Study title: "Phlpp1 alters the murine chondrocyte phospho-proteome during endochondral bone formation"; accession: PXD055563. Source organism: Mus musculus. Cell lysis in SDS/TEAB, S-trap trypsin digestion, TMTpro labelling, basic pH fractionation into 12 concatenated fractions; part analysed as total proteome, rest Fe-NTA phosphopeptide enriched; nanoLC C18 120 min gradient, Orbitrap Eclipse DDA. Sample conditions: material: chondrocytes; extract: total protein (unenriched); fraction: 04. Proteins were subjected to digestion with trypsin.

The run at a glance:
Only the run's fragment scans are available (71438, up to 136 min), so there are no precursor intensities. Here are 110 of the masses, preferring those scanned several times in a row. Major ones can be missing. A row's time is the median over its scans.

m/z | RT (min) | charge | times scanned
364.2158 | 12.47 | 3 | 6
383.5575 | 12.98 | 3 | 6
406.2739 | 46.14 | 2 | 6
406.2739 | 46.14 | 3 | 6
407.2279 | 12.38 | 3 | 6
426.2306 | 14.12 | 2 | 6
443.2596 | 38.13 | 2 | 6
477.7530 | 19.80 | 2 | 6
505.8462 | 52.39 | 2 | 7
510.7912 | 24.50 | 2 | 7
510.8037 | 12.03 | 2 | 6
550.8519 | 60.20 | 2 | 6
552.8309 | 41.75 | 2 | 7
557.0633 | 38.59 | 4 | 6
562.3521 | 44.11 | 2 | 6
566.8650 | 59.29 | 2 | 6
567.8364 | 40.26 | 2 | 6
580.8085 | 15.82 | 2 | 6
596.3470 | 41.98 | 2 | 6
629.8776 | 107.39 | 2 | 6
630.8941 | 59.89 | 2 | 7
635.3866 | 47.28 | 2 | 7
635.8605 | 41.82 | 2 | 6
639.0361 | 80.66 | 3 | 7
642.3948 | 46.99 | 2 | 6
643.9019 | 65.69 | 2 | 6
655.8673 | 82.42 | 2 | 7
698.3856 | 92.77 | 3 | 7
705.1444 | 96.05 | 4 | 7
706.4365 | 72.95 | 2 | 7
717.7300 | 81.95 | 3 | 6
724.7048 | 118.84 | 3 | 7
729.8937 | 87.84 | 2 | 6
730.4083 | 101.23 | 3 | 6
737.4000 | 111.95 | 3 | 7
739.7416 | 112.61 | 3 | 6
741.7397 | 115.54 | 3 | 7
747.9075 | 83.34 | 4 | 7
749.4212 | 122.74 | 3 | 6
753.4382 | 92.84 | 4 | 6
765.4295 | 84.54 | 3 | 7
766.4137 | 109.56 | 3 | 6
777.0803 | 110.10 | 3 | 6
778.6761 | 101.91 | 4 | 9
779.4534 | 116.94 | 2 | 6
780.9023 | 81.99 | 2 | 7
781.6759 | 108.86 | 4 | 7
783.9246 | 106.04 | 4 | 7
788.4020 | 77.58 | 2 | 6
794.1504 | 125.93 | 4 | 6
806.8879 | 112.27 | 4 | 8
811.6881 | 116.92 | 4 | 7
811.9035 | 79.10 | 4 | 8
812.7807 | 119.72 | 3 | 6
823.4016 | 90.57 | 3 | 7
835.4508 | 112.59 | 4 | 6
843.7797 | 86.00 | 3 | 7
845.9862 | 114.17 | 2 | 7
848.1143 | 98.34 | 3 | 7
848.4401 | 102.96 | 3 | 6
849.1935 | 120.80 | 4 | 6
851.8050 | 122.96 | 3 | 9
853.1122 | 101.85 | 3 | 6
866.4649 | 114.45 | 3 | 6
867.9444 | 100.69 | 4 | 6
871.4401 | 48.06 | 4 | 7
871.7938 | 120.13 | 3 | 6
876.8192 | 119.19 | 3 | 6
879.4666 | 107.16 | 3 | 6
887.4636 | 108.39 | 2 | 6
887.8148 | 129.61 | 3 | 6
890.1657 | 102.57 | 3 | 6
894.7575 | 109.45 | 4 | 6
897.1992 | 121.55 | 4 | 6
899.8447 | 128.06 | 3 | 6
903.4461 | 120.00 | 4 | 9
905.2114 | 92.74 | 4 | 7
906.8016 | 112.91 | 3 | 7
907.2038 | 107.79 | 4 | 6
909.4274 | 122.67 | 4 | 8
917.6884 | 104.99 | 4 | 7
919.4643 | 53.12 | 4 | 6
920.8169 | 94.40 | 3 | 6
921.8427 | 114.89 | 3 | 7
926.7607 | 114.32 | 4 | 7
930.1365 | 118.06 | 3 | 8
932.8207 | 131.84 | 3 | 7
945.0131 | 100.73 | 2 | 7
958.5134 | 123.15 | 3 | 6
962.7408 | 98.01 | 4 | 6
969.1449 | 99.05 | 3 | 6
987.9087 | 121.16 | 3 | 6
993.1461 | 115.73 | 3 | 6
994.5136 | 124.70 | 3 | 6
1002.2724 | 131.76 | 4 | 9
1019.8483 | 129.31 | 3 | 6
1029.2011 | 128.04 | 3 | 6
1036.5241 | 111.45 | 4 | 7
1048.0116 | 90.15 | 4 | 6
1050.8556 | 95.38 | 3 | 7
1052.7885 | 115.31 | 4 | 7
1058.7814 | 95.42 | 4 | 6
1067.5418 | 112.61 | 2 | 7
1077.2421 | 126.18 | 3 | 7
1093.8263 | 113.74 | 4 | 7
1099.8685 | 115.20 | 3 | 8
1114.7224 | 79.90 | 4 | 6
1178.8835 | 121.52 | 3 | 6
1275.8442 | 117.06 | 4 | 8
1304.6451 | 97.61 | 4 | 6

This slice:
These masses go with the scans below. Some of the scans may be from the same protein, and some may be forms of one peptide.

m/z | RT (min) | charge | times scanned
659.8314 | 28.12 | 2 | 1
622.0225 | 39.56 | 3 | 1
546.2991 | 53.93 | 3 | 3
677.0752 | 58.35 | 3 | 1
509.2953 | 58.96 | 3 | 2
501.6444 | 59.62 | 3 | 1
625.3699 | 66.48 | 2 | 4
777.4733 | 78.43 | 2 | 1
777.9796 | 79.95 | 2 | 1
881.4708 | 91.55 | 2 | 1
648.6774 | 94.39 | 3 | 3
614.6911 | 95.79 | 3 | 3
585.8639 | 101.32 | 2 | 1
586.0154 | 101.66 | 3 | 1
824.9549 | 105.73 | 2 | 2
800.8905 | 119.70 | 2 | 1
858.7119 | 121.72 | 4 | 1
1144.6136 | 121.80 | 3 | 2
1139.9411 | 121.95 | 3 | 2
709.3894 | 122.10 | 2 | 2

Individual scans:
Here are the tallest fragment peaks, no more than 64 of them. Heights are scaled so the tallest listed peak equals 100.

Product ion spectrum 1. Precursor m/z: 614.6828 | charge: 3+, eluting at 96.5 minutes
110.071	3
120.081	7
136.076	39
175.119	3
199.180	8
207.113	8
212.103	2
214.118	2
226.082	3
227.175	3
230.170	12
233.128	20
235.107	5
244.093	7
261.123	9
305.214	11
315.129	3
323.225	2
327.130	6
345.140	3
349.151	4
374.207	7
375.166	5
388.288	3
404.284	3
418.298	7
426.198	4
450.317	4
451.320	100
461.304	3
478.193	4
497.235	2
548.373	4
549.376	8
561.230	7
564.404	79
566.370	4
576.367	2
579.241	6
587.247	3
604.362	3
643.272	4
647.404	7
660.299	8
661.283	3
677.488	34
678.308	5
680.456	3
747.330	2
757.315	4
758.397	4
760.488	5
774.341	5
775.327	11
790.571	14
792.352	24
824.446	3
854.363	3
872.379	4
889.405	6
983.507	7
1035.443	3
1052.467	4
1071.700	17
Top hit: YANETVNPYLIIK[TMTpro]
Chance of being right: 99%
Also possible: none found
Source protein: Calpain-6 (Capn6, O35646)
Assigned peaks: 451.320 -> y1, 564.404 -> y2, 677.488 -> y3, 790.571 -> y4, 235.107 -> b2, 349.151 -> b3, 478.193 -> b4, 579.241 -> b5, 678.308 -> b6, 792.352 -> b7, 889.405 -> b8, 1052.467 -> b9, 561.230 -> b5-18, 660.299 -> b6-18, 661.283 -> b6-17, 774.341 -> b7-18, 775.327 -> b7-17, 872.379 -> b8-17, 1035.443 -> b9-17, 207.113 -> a2, 199.180 -> internal-LI-28, 212.103 -> internal-NP, 214.118 -> internal-VN, 226.082 -> internal-NE-18, 227.175 -> internal-LI, 233.128 -> internal-PY-28, 244.093 -> internal-NE, 261.123 -> internal-PY, 315.129 -> internal-ANE, 327.130 -> internal-NET-18, 345.140 -> internal-NET, 374.207 -> internal-PYL, 375.166 -> internal-NPY, 136.076 -> immonium Y, 305.214 -> whole tag

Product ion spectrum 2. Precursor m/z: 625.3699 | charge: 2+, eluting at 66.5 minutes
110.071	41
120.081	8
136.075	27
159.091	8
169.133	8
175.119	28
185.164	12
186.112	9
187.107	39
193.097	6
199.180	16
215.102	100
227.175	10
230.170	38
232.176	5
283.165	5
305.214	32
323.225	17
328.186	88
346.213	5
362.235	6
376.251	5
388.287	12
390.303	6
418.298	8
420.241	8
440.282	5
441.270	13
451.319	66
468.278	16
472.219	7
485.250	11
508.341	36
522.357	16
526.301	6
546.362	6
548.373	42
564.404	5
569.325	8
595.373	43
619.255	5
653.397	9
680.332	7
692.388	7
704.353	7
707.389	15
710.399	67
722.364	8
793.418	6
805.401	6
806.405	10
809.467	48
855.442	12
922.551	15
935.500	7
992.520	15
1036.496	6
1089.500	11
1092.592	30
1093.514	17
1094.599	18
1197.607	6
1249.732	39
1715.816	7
Top hit: DVIIVDSGK[TMTpro]
Chance of being right: 99%
Also possible: none found
Source protein: Peptidyl-prolyl cis-trans isomerase B (Ppib, P24369)
Assigned peaks: 451.319 -> y1, 508.341 -> y2, 595.373 -> y3, 710.399 -> y4, 809.467 -> y5, 922.551 -> y6, 215.102 -> b2, 328.186 -> b3, 441.270 -> b4, 692.388 -> y4-18, 187.107 -> a2, 1249.732 -> precursor, 199.180 -> internal-II-28, 227.175 -> internal-II, 305.214 -> whole tag

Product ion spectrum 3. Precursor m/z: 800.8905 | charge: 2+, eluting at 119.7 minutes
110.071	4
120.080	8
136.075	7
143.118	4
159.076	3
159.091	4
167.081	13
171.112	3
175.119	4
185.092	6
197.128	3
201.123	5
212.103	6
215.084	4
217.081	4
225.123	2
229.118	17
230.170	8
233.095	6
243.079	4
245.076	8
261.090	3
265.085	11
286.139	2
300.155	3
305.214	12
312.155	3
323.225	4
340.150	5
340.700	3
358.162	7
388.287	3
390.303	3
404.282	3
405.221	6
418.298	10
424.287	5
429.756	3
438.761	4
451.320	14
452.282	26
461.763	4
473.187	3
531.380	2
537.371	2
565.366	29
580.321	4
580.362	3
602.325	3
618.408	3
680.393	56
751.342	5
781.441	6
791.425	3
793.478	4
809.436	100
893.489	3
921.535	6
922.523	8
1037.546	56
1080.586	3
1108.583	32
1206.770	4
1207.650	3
Top hit: [TMTpro]-FLDELDAVEMD
Chance of being right: 99%
Also possible: none found
Source protein: DNA-directed RNA polymerases I and III subunit RPAC1 (Polr1c, P52432)
Assigned peaks: 265.085 -> y2, 452.282 -> b1, 565.366 -> b2, 680.393 -> b3, 809.436 -> b4, 922.523 -> b5, 1037.546 -> b6, 1108.583 -> b7, 1207.650 -> b8, 791.425 -> b4-18, 424.287 -> a1, 537.371 -> a2, 781.441 -> a4, 1080.586 -> a7, 143.118 -> internal-AV-28, 171.112 -> internal-AV, 201.123 -> internal-LD-28, 217.081 -> internal-DE-28, 229.118 -> internal-LD, 233.095 -> internal-EM-28, 243.079 -> internal-EM-18, 245.076 -> internal-DE, 261.090 -> internal-EM, 286.139 -> internal-DAV, 300.155 -> internal-LDA, 340.150 -> internal-LDE-18, 358.162 -> internal-LDE, 473.187 -> internal-DELD, 120.080 -> immonium F, 305.214 -> whole tag

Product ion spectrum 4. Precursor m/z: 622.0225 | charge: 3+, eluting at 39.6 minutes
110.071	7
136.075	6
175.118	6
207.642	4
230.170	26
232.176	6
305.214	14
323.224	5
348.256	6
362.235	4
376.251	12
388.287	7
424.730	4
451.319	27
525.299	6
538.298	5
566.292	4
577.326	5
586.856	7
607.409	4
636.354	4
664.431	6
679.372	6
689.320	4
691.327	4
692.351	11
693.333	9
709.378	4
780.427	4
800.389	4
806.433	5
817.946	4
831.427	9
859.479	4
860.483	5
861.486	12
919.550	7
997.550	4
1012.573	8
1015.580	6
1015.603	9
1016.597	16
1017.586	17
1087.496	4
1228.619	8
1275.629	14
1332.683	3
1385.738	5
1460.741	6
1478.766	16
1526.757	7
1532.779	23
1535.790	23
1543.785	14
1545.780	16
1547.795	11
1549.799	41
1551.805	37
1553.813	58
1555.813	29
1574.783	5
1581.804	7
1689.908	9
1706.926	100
Top hit: [TMTpro]-ASNDRPPGTGGVK[TMTpro]
Chance of being right: 90%
Also possible: none found
Source protein: Adenylosuccinate synthetase isozyme 1 (Adss1, P28650)
Assigned peaks: 451.319 -> y1, 607.409 -> y3, 664.431 -> y4, 919.550 -> y7, 1016.597 -> y8, 586.856 -> y9^2+, 376.251 -> b1, 577.326 -> b3, 692.351 -> b4, 424.730 -> b5^2+, 831.427 -> b5-17, 348.256 -> a1, 305.214 -> whole tag

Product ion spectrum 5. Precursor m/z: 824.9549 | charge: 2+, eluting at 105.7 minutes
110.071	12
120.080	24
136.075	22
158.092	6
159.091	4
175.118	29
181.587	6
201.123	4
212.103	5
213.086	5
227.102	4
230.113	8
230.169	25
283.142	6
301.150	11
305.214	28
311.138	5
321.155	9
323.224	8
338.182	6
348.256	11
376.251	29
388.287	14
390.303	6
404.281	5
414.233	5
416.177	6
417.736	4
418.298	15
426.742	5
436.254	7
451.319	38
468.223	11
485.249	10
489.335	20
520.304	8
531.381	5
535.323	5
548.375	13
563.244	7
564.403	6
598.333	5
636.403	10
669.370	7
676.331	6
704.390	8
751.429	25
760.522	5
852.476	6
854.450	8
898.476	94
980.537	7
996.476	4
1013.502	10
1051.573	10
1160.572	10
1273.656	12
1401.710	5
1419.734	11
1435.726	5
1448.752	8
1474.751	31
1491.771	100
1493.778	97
Top hit: [TMTpro]-AIFDTQAIFYR
Chance of being right: 99%
Also possible: none found
Source protein: Calpain-6 (Capn6, O35646)
Assigned peaks: 175.118 -> y1, 338.182 -> y2, 485.249 -> y3, 598.333 -> y4, 669.370 -> y5, 898.476 -> y7, 1013.502 -> y8, 1160.572 -> y9, 1273.656 -> y10, 376.251 -> b1, 489.335 -> b2, 636.403 -> b3, 751.429 -> b4, 852.476 -> b5, 980.537 -> b6, 1051.573 -> b7, 158.092 -> y1-17, 321.155 -> y2-17, 468.223 -> y3-17, 996.476 -> y8-17, 348.256 -> a1, 212.103 -> internal-TQ-18, 230.113 -> internal-TQ, 283.142 -> internal-FY-28, 301.150 -> internal-TQA, 311.138 -> internal-FY, 414.233 -> internal-TQAI, 416.177 -> internal-DTQA, 120.080 -> immonium F, 136.075 -> immonium Y, 305.214 -> whole tag

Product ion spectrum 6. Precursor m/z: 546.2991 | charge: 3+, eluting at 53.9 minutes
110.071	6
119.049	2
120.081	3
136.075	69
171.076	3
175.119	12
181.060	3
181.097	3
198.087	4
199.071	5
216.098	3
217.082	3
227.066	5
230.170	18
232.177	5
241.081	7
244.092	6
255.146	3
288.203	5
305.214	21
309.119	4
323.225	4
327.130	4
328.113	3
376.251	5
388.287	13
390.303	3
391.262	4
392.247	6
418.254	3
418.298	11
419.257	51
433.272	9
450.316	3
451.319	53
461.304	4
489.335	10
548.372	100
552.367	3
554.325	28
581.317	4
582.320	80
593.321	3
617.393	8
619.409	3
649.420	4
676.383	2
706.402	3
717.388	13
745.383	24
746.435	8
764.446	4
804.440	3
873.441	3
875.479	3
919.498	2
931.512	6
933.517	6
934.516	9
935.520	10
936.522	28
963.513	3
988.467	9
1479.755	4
Top hit: [TMTpro]-NYYQDTPK[TMTpro]
Chance of being right: 99%
Also possible: none found
Source protein: Nucleolar protein 16 (Nop16, Q9CPT5)
Assigned peaks: 451.319 -> y1, 548.372 -> y2, 649.420 -> y3, 764.446 -> y4, 419.257 -> b1, 582.320 -> b2, 745.383 -> b3, 873.441 -> b4, 988.467 -> b5, 746.435 -> y4-18, 875.479 -> y5-17, 391.262 -> a1, 554.325 -> a2, 717.388 -> a3, 199.071 -> internal-DT-18, 216.098 -> internal-QD-28, 217.082 -> internal-DT, 244.092 -> internal-QD, 136.075 -> immonium Y, 305.214 -> whole tag

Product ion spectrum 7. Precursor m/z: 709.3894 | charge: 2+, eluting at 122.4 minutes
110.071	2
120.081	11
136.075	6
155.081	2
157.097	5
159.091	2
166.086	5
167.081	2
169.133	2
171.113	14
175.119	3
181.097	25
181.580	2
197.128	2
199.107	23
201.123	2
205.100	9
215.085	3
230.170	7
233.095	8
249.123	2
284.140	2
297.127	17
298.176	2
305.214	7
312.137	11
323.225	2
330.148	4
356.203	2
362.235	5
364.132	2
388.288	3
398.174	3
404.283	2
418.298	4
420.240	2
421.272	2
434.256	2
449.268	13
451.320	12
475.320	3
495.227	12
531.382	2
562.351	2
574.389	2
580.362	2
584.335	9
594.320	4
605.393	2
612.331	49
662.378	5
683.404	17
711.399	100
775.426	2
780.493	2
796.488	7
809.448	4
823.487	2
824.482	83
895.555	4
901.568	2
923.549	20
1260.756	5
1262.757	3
Top hit: [TMTpro]-GSYVLVPTMF
Chance of being right: 99%
Also possible: none found
Source protein: Calpain-6 (Capn6, O35646)
Assigned peaks: 166.086 -> y1, 297.127 -> y2, 398.174 -> y3, 495.227 -> y4, 362.235 -> b1, 449.268 -> b2, 612.331 -> b3, 711.399 -> b4, 824.482 -> b5, 923.549 -> b6, 594.320 -> b3-18, 421.272 -> a2, 584.335 -> a3, 683.404 -> a4, 796.488 -> a5, 895.555 -> a6, 169.133 -> internal-VP-28, 171.113 -> internal-PT-28, 181.097 -> internal-PT-18, 197.128 -> internal-VP, 199.107 -> internal-PT, 205.100 -> internal-TM-28, 215.085 -> internal-TM-18, 233.095 -> internal-TM, 298.176 -> internal-VPT, 312.137 -> internal-PTM-18, 330.148 -> internal-PTM, 120.081 -> immonium F, 136.075 -> immonium Y, 305.214 -> whole tag

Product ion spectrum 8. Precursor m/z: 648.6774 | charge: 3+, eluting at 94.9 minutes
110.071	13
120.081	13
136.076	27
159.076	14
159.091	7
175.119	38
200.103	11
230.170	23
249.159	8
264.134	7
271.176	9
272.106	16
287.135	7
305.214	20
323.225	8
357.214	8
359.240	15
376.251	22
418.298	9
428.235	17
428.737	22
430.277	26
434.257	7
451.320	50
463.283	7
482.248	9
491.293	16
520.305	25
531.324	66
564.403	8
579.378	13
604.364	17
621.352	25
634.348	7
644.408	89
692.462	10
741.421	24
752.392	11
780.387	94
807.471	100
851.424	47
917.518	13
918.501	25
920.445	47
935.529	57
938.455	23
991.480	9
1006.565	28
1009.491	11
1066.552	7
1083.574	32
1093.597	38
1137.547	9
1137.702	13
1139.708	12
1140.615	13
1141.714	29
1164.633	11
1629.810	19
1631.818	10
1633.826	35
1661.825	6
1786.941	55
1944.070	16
Top hit: [TMTpro]-ASGEMASAQYITAALR
Chance of being right: 99%
Also possible: none found
Source protein: Ubiquitin carboxyl-terminal hydrolase 14 (Usp14, Q9JMA1)
Assigned peaks: 175.119 -> y1, 359.240 -> y3, 430.277 -> y4, 531.324 -> y5, 644.408 -> y6, 807.471 -> y7, 935.529 -> y8, 1006.565 -> y9, 1093.597 -> y10, 1164.633 -> y11, 376.251 -> b1, 463.283 -> b2, 520.305 -> b3, 780.387 -> b5, 851.424 -> b6, 938.455 -> b7, 1009.491 -> b8, 1137.547 -> b9, 271.176 -> y2-17, 917.518 -> y8-18, 918.501 -> y8-17, 920.445 -> b7-18, 991.480 -> b8-18, 752.392 -> a5, 159.076 -> internal-AS, 200.103 -> internal-AQ, 287.135 -> internal-SAQ, 357.214 -> internal-ITAA, 136.076 -> immonium Y, 305.214 -> whole tag

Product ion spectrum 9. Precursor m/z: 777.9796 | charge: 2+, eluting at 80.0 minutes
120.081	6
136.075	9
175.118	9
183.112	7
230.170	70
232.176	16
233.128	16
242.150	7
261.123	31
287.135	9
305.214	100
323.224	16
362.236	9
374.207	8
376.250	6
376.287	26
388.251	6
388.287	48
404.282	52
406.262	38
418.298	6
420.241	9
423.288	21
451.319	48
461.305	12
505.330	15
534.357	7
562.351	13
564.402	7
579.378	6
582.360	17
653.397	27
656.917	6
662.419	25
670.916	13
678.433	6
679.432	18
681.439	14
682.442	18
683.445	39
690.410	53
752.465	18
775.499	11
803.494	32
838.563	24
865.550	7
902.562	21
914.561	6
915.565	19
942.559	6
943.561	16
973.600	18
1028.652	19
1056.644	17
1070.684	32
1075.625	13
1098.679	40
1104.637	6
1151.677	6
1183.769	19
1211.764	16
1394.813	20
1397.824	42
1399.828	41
Top hit: [TMTpro]-VTGQIVAMK[TMTpro]
Chance of being right: 99%
Also possible: none found
Source protein: Cyclin-dependent kinase 1 (Cdk1, P11440)
Assigned peaks: 451.319 -> y1, 582.360 -> y2, 653.397 -> y3, 752.465 -> y4, 865.550 -> y5, 1151.677 -> y8, 404.282 -> b1, 505.330 -> b2, 562.351 -> b3, 690.410 -> b4, 803.494 -> b5, 902.562 -> b6, 973.600 -> b7, 1104.637 -> b8, 376.287 -> a1, 534.357 -> a3, 662.419 -> a4, 775.499 -> a5, 287.135 -> internal-TGQ, 305.214 -> whole tag

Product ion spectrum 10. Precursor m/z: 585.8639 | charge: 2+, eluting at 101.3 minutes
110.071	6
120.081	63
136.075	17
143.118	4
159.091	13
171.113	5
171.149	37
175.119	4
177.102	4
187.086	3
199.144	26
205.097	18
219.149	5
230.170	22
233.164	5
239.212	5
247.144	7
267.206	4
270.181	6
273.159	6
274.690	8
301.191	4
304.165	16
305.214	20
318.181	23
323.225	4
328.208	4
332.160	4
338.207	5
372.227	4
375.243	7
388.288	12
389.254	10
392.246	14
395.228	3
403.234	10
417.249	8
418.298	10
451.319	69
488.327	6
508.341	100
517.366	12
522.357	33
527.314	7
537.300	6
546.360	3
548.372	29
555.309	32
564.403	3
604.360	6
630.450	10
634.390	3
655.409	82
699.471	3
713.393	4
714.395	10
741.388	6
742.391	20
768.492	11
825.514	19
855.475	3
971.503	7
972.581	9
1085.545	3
Top hit: VVFGLFGK[TMTpro]
Chance of being right: 99%
Also possible: none found
Source protein: Peptidyl-prolyl cis-trans isomerase B (Ppib, P24369)
Assigned peaks: 451.319 -> y1, 508.341 -> y2, 655.409 -> y3, 768.492 -> y4, 825.514 -> y5, 972.581 -> y6, 199.144 -> b2, 403.234 -> b4, 171.149 -> a2, 143.118 -> internal-GL-28, 171.113 -> internal-GL, 177.102 -> internal-FG-28, 205.097 -> internal-FG, 219.149 -> internal-VF-28, 247.144 -> internal-VF, 304.165 -> internal-VFG, 318.181 -> internal-FGL, 417.249 -> internal-VFGL, 120.081 -> immonium F, 305.214 -> whole tag

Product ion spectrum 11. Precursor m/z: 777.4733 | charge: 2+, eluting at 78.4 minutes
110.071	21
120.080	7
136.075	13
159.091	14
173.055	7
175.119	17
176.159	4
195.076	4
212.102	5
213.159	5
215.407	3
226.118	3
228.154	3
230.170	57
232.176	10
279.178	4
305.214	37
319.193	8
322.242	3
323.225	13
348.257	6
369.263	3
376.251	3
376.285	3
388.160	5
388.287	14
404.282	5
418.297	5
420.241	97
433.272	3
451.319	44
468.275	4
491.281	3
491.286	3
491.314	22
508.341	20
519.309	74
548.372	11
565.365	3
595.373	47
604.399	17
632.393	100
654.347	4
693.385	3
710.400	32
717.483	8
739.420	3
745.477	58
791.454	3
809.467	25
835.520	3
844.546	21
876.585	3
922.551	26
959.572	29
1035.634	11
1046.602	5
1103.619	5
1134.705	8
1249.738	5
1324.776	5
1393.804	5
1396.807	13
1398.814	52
Compared with scan 2, this peptide measures about 304.21 Da heavier. Recurring here: scan 2's y1, y2, y3, y4, y5 and y6. Moved by the same mass: that scan's b2 to 519.309, b3 to 632.393, b4 to 745.477.
Top hit: [TMTpro]-DVIIVDSGK[TMTpro]
Chance of being right: 99%
Also possible: none found
Source protein: Peptidyl-prolyl cis-trans isomerase B (Ppib, P24369)
Assigned peaks: 451.319 -> y1, 508.341 -> y2, 595.373 -> y3, 710.400 -> y4, 809.467 -> y5, 922.551 -> y6, 1035.634 -> y7, 1134.705 -> y8, 420.241 -> b1, 519.309 -> b2, 632.393 -> b3, 745.477 -> b4, 844.546 -> b5, 959.572 -> b6, 1046.602 -> b7, 1103.619 -> b8, 791.454 -> y5-18, 491.314 -> a2, 604.399 -> a3, 717.483 -> a4, 213.159 -> internal-VI, 305.214 -> whole tag

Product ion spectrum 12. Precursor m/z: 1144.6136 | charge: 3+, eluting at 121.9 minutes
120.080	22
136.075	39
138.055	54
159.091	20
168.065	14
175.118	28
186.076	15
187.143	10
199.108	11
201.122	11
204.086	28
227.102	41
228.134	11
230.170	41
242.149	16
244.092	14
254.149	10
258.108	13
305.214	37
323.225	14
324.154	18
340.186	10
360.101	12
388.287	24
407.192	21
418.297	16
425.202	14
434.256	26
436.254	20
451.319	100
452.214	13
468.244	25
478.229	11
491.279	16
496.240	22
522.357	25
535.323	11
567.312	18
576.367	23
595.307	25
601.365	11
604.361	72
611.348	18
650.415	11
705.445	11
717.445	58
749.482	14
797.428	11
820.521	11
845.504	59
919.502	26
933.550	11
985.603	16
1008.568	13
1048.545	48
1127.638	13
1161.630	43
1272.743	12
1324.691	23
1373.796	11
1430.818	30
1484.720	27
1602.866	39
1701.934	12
Top hit: none found

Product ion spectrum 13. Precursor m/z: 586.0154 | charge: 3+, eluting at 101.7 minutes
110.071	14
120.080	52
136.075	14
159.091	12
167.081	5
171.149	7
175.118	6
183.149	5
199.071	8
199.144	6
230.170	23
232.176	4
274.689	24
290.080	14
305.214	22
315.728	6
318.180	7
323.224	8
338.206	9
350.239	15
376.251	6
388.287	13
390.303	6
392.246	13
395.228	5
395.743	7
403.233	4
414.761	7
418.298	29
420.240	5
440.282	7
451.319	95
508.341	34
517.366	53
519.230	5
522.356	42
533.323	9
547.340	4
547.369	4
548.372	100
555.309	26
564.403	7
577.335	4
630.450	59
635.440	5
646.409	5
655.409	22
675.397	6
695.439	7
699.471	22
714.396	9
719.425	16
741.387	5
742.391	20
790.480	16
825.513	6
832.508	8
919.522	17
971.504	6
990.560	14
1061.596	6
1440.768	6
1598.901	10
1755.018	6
Top hit: [TMTpro]-LVLC[Carbamidomethyl]EAAFPK[TMTpro]
Chance of being right: 99%
Also possible: none found
Source protein: Vesicle-trafficking protein SEC22b (Sec22b, O08547)
Assigned peaks: 451.319 -> y1, 548.372 -> y2, 274.689 -> y2^2+, 695.439 -> y3, 418.298 -> b1, 517.366 -> b2, 630.450 -> b3, 790.480 -> b4, 919.522 -> b5, 990.560 -> b6, 1061.596 -> b7, 390.303 -> a1, 290.080 -> internal-C[Carbamidomethyl]E, 120.080 -> immonium F, 305.214 -> whole tag

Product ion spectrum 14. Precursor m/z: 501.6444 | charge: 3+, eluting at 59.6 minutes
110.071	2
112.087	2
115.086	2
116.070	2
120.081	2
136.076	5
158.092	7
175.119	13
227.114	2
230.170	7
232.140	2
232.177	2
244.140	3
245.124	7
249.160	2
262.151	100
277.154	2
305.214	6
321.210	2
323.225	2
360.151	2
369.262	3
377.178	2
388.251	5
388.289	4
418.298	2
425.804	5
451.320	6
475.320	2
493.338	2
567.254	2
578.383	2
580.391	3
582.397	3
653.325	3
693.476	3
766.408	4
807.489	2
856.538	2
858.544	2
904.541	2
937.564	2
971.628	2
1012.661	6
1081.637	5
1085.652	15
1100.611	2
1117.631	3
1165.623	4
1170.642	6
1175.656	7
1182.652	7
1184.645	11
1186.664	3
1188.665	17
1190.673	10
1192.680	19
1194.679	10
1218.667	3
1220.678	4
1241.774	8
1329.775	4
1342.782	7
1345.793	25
Top hit: [TMTpro]-K[TMTpro]LYIDSR
Chance of being right: 99%
Also possible: none found
Source protein: Vesicle-trafficking protein SEC22b (Sec22b, O08547)
Assigned peaks: 175.119 -> y1, 262.151 -> y2, 377.178 -> y3, 653.325 -> y5, 766.408 -> y6, 369.262 -> b1^2+, 425.804 -> b2^2+, 1241.774 -> b5, 158.092 -> y1-17, 244.140 -> y2-18, 245.124 -> y2-17, 360.151 -> y3-17, 112.087 -> immonium R-17, 136.076 -> immonium Y, 305.214 -> whole tag

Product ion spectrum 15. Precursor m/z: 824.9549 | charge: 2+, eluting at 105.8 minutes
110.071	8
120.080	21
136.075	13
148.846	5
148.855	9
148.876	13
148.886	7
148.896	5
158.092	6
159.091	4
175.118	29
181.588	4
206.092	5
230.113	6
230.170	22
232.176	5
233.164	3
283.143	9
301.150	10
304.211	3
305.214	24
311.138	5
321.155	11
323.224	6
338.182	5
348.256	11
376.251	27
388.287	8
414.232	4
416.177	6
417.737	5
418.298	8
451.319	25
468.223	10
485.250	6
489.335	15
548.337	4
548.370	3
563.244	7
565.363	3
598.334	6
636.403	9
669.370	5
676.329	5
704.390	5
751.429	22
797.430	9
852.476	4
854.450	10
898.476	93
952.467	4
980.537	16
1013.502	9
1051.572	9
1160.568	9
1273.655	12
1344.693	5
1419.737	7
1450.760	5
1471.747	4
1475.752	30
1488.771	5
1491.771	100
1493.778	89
The same precursor as scan 5 and at about the same time. Shared peaks include that scan's y2, y3, y4, y5, y7, y8, y9 and y10.
Top hit: [TMTpro]-AIFDTQAIFYR
Chance of being right: 99%
Also possible: none found
Source protein: Calpain-6 (Capn6, O35646)
Assigned peaks: 175.118 -> y1, 338.182 -> y2, 485.250 -> y3, 598.334 -> y4, 669.370 -> y5, 797.430 -> y6, 898.476 -> y7, 1013.502 -> y8, 1160.568 -> y9, 1273.655 -> y10, 376.251 -> b1, 489.335 -> b2, 636.403 -> b3, 751.429 -> b4, 852.476 -> b5, 980.537 -> b6, 1051.572 -> b7, 158.092 -> y1-17, 321.155 -> y2-17, 468.223 -> y3-17, 348.256 -> a1, 230.113 -> internal-TQ, 283.143 -> internal-FY-28, 301.150 -> internal-TQA, 311.138 -> internal-FY, 414.232 -> internal-TQAI, 416.177 -> internal-DTQA, 120.080 -> immonium F, 136.075 -> immonium Y, 305.214 -> whole tag

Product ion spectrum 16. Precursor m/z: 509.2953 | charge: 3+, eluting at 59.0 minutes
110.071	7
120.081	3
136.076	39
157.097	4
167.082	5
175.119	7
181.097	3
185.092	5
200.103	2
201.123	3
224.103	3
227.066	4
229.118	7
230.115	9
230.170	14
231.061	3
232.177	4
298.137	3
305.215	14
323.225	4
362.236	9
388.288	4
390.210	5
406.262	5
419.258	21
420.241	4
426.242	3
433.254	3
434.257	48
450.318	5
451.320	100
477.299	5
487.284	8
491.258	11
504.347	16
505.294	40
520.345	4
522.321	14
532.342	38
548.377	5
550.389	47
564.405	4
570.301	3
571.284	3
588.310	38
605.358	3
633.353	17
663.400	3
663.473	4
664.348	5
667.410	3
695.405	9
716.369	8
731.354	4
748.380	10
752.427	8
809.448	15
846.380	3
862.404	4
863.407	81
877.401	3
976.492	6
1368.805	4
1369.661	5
Top hit: [TMTpro]-EAQDDLVK[TMTpro]
Chance of being right: 99%
Also possible: none found
Source protein: Ezrin (Ezr, P26040)
Assigned peaks: 451.320 -> y1, 550.389 -> y2, 663.473 -> y3, 434.257 -> b1, 505.294 -> b2, 633.353 -> b3, 748.380 -> b4, 863.407 -> b5, 976.492 -> b6, 487.284 -> b2-18, 731.354 -> b4-17, 846.380 -> b5-17, 406.262 -> a1, 477.299 -> a2, 605.358 -> a3, 200.103 -> internal-AQ, 201.123 -> internal-DL-28, 229.118 -> internal-DL, 231.061 -> internal-DD, 305.215 -> whole tag

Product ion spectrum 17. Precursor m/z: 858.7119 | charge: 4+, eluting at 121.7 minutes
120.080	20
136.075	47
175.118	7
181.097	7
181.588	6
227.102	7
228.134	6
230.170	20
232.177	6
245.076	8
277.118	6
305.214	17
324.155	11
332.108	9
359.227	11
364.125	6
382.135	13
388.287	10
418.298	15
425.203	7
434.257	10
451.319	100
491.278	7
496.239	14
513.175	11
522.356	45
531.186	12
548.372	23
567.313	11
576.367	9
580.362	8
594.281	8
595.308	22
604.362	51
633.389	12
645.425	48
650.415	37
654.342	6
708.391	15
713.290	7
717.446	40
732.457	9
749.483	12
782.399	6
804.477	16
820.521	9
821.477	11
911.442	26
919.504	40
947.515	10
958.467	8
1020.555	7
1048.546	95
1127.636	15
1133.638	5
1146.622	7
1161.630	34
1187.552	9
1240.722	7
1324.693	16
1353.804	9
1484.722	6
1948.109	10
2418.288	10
Top hit: not identified

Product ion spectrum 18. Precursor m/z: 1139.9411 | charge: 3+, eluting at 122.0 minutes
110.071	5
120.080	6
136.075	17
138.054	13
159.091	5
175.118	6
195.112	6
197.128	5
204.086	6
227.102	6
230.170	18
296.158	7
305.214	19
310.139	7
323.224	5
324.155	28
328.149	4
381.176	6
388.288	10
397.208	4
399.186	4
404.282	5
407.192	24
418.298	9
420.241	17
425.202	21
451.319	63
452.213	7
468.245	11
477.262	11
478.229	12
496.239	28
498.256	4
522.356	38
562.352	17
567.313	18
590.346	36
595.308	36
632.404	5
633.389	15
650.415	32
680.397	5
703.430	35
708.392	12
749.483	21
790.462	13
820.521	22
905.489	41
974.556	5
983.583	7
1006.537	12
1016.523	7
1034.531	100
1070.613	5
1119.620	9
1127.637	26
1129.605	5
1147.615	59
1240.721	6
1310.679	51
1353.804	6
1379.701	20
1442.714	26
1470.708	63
Top hit: [TMTpro]-DGILSDEIYC[Carbamidomethyl]PPETAVLLGSYAVQAK[TMTpro]
Chance of being right: 99%
Also possible: none found
Source protein: Ezrin (Ezr, P26040)
Assigned peaks: 451.319 -> y1, 522.356 -> y2, 650.415 -> y3, 749.483 -> y4, 820.521 -> y5, 983.583 -> y6, 1070.613 -> y7, 1127.637 -> y8, 1240.721 -> y9, 1353.804 -> y10, 974.556 -> y16^2+, 420.241 -> b1, 477.262 -> b2, 590.346 -> b3, 703.430 -> b4, 790.462 -> b5, 905.489 -> b6, 1034.531 -> b7, 1147.615 -> b8, 1310.679 -> b9, 1470.708 -> b10, 632.404 -> y3-18, 633.389 -> y3-17, 1016.523 -> b7-18, 1129.605 -> b8-18, 562.352 -> a3, 1006.537 -> a7, 1119.620 -> a8, 1442.714 -> a10, 195.112 -> internal-PP, 227.102 -> internal-PE, 310.139 -> internal-PET-18, 324.155 -> internal-PPE, 328.149 -> internal-PET, 399.186 -> internal-PETA, 425.202 -> internal-PPET, 496.239 -> internal-PPETA, 498.256 -> internal-PETAV, 595.308 -> internal-PPETAV, 136.075 -> immonium Y, 305.214 -> whole tag

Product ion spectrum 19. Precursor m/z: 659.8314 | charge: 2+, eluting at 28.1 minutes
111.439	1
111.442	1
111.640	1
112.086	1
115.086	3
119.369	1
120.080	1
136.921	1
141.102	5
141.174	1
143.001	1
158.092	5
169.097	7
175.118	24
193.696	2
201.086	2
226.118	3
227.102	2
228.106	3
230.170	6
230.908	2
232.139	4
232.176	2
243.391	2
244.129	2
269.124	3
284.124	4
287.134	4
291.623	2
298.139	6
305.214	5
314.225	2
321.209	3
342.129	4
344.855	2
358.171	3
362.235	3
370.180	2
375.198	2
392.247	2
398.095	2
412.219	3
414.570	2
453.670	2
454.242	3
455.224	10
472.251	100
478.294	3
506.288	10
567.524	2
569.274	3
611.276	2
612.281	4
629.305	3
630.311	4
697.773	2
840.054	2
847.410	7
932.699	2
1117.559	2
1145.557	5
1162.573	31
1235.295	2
Top hit: [TMTpro]-SNPEDPAER
Chance of being right: 75%
Also possible: something else (25%)
Source protein: E2F-associated phosphoprotein (Eapp, Q5BU09), if the peptide is right
Assigned peaks: 175.118 -> y1, 375.198 -> y3, 472.251 -> y4, 392.247 -> b1, 506.288 -> b2, 847.410 -> b5, 158.092 -> y1-17, 287.134 -> y2-17, 358.171 -> y3-17, 454.242 -> y4-18, 455.224 -> y4-17, 478.294 -> a2, 141.102 -> internal-PA-28, 169.097 -> internal-PA, 201.086 -> internal-AE, 227.102 -> internal-PE, 284.124 -> internal-DPA, 298.139 -> internal-PAE, 342.129 -> internal-PED, 112.086 -> immonium R-17, 305.214 -> whole tag

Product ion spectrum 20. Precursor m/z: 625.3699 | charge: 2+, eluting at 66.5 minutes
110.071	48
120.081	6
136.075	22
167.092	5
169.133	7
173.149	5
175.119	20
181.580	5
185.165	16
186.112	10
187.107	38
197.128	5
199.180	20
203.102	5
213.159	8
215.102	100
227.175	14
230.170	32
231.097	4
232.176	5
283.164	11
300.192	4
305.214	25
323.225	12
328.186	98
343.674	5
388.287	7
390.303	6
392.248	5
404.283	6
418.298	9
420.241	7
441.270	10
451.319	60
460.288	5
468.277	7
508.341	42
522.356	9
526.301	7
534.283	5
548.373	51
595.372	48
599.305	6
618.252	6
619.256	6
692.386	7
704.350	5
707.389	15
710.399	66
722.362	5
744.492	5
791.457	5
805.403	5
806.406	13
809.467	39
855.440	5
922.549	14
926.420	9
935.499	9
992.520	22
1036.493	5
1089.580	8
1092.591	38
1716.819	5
Same precursor as scan 2 and at about the same time. Recurring here: scan 2's b3, b4, y1, y2, y3, y4, y5 and y6.
Top hit: DVIIVDSGK[TMTpro]
Chance of being right: 99%
Also possible: none found
Source protein: Peptidyl-prolyl cis-trans isomerase B (Ppib, P24369)
Assigned peaks: 451.319 -> y1, 508.341 -> y2, 595.372 -> y3, 710.399 -> y4, 809.467 -> y5, 922.549 -> y6, 215.102 -> b2, 328.186 -> b3, 441.270 -> b4, 692.386 -> y4-18, 791.457 -> y5-18, 187.107 -> a2, 300.192 -> a3, 185.165 -> internal-VI-28, 199.180 -> internal-II-28, 213.159 -> internal-VI, 227.175 -> internal-II, 305.214 -> whole tag

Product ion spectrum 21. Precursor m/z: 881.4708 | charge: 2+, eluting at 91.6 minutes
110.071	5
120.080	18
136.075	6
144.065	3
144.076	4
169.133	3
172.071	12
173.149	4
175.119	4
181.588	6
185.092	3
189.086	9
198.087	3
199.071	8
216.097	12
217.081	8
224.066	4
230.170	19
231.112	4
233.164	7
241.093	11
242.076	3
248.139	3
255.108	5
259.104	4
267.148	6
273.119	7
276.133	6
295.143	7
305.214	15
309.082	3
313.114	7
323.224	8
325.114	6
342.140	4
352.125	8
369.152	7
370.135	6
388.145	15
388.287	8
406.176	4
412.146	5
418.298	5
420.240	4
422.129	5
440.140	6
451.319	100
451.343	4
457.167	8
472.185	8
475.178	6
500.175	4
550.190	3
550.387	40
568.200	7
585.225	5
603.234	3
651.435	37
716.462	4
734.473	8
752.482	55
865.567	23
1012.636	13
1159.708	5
Top hit: DTNGSQFFITTVK[TMTpro]
Chance of being right: 99%
Also possible: none found
Source protein: Peptidyl-prolyl cis-trans isomerase B (Ppib, P24369)
Assigned peaks: 451.319 -> y1, 550.387 -> y2, 651.435 -> y3, 752.482 -> y4, 865.567 -> y5, 1012.636 -> y6, 1159.708 -> y7, 217.081 -> b2, 388.145 -> b4, 475.178 -> b5, 603.234 -> b6, 734.473 -> y4-18, 199.071 -> b2-18, 313.114 -> b3-18, 370.135 -> b4-18, 457.167 -> b5-18, 585.225 -> b6-18, 189.086 -> a2, 144.076 -> internal-NG-28, 172.071 -> internal-NG, 198.087 -> internal-TN-18, 216.097 -> internal-TN, 241.093 -> internal-NGS-18, 248.139 -> internal-QF-28, 255.108 -> internal-TNG-18, 259.104 -> internal-NGS, 267.148 -> internal-FF-28, 273.119 -> internal-TNG, 276.133 -> internal-QF, 295.143 -> internal-FF, 120.080 -> immonium F, 305.214 -> whole tag

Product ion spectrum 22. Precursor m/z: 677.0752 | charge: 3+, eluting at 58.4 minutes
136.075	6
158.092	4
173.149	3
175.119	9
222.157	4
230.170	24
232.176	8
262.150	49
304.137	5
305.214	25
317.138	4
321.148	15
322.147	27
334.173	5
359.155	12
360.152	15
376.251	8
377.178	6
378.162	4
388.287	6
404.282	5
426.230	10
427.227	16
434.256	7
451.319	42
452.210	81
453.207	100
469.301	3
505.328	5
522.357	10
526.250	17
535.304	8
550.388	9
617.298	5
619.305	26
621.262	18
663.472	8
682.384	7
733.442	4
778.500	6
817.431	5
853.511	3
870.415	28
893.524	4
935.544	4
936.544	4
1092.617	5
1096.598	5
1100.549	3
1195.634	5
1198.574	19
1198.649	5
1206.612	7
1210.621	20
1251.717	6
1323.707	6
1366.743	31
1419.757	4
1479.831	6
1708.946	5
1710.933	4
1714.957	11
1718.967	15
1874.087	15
Relative to scan 16, the neutral mass is about 503.34 Da heavier. The peaks in common include that scan's y1, y2 and y3. Shifted by that mass: scan 16's b4 to 1251.717 (b6 here), b5 to 1366.743 (b7 here), b6 to 1479.831 (b8 here).
Top hit: [TMTpro]-AK[TMTpro]EAQDDLVK[TMTpro]
Chance of being right: 99%
Also possible: none found
Source protein: Ezrin (Ezr, P26040)
Assigned peaks: 451.319 -> y1, 550.388 -> y2, 663.472 -> y3, 778.500 -> y4, 893.524 -> y5, 1092.617 -> y7, 376.251 -> b1, 469.301 -> b3^2+, 1251.717 -> b6, 1366.743 -> b7, 1479.831 -> b8, 305.214 -> whole tag

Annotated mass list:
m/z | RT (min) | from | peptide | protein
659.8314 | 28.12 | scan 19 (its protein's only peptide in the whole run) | [TMTpro]-SNPEDPAER (uncertain) | Eapp, if the peptide is right (rests on one peptide)
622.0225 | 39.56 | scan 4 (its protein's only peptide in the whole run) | [TMTpro]-ASNDRPPGTGGVK[TMTpro] | Adss1 (rests on one peptide)
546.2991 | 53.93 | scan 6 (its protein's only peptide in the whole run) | [TMTpro]-NYYQDTPK[TMTpro] | Nop16 (rests on one peptide)
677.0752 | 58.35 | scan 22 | [TMTpro]-AK[TMTpro]EAQDDLVK[TMTpro] | Ezr
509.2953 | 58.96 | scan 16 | [TMTpro]-EAQDDLVK[TMTpro] | Ezr
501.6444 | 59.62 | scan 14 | [TMTpro]-K[TMTpro]LYIDSR | Sec22b
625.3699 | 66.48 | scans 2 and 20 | DVIIVDSGK[TMTpro] | Ppib
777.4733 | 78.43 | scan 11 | [TMTpro]-DVIIVDSGK[TMTpro] | Ppib
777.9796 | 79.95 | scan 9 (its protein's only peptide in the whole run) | [TMTpro]-VTGQIVAMK[TMTpro] | Cdk1 (rests on one peptide)
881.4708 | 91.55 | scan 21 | DTNGSQFFITTVK[TMTpro] | Ppib
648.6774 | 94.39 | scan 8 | [TMTpro]-ASGEMASAQYITAALR | Usp14
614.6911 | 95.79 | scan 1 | YANETVNPYLIIK[TMTpro] | Capn6
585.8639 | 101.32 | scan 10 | VVFGLFGK[TMTpro] | Ppib
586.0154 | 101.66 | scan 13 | [TMTpro]-LVLC[Carbamidomethyl]EAAFPK[TMTpro] | Sec22b
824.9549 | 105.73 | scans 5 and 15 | [TMTpro]-AIFDTQAIFYR | Capn6
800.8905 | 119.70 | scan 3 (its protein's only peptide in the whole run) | [TMTpro]-FLDELDAVEMD | Polr1c (rests on one peptide)
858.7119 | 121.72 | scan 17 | no label | -
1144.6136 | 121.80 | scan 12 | no label | -
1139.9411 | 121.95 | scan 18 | [TMTpro]-DGILSDEIYC[Carbamidomethyl]PPETAVLLGSYAVQAK[TMTpro] | Ezr
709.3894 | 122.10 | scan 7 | [TMTpro]-GSYVLVPTMF | Capn6

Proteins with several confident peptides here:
- Scans 1, 5, 7 and 15: 3 peptides of Calpain-6 (Capn6, O35646). These scans cover residues 465-474, 532-544 and 561-571 of its 641 residues.
- Scans 2, 10, 11, 20 and 21: 3 peptides of Peptidyl-prolyl cis-trans isomerase B (Ppib, P24369). These scans cover residues 60-67, 146-158 and 196-204 of its 216 residues.
- Scans 13 and 14: 2 peptides of Vesicle-trafficking protein SEC22b (Sec22b, O08547). These scans cover residues 72-81 and 124-130 of its 215 residues.
- Scans 16, 18 and 22: 3 peptides of Ezrin (Ezr, P26040). These scans cover residues 108-133 and 449-458 of its 586 residues.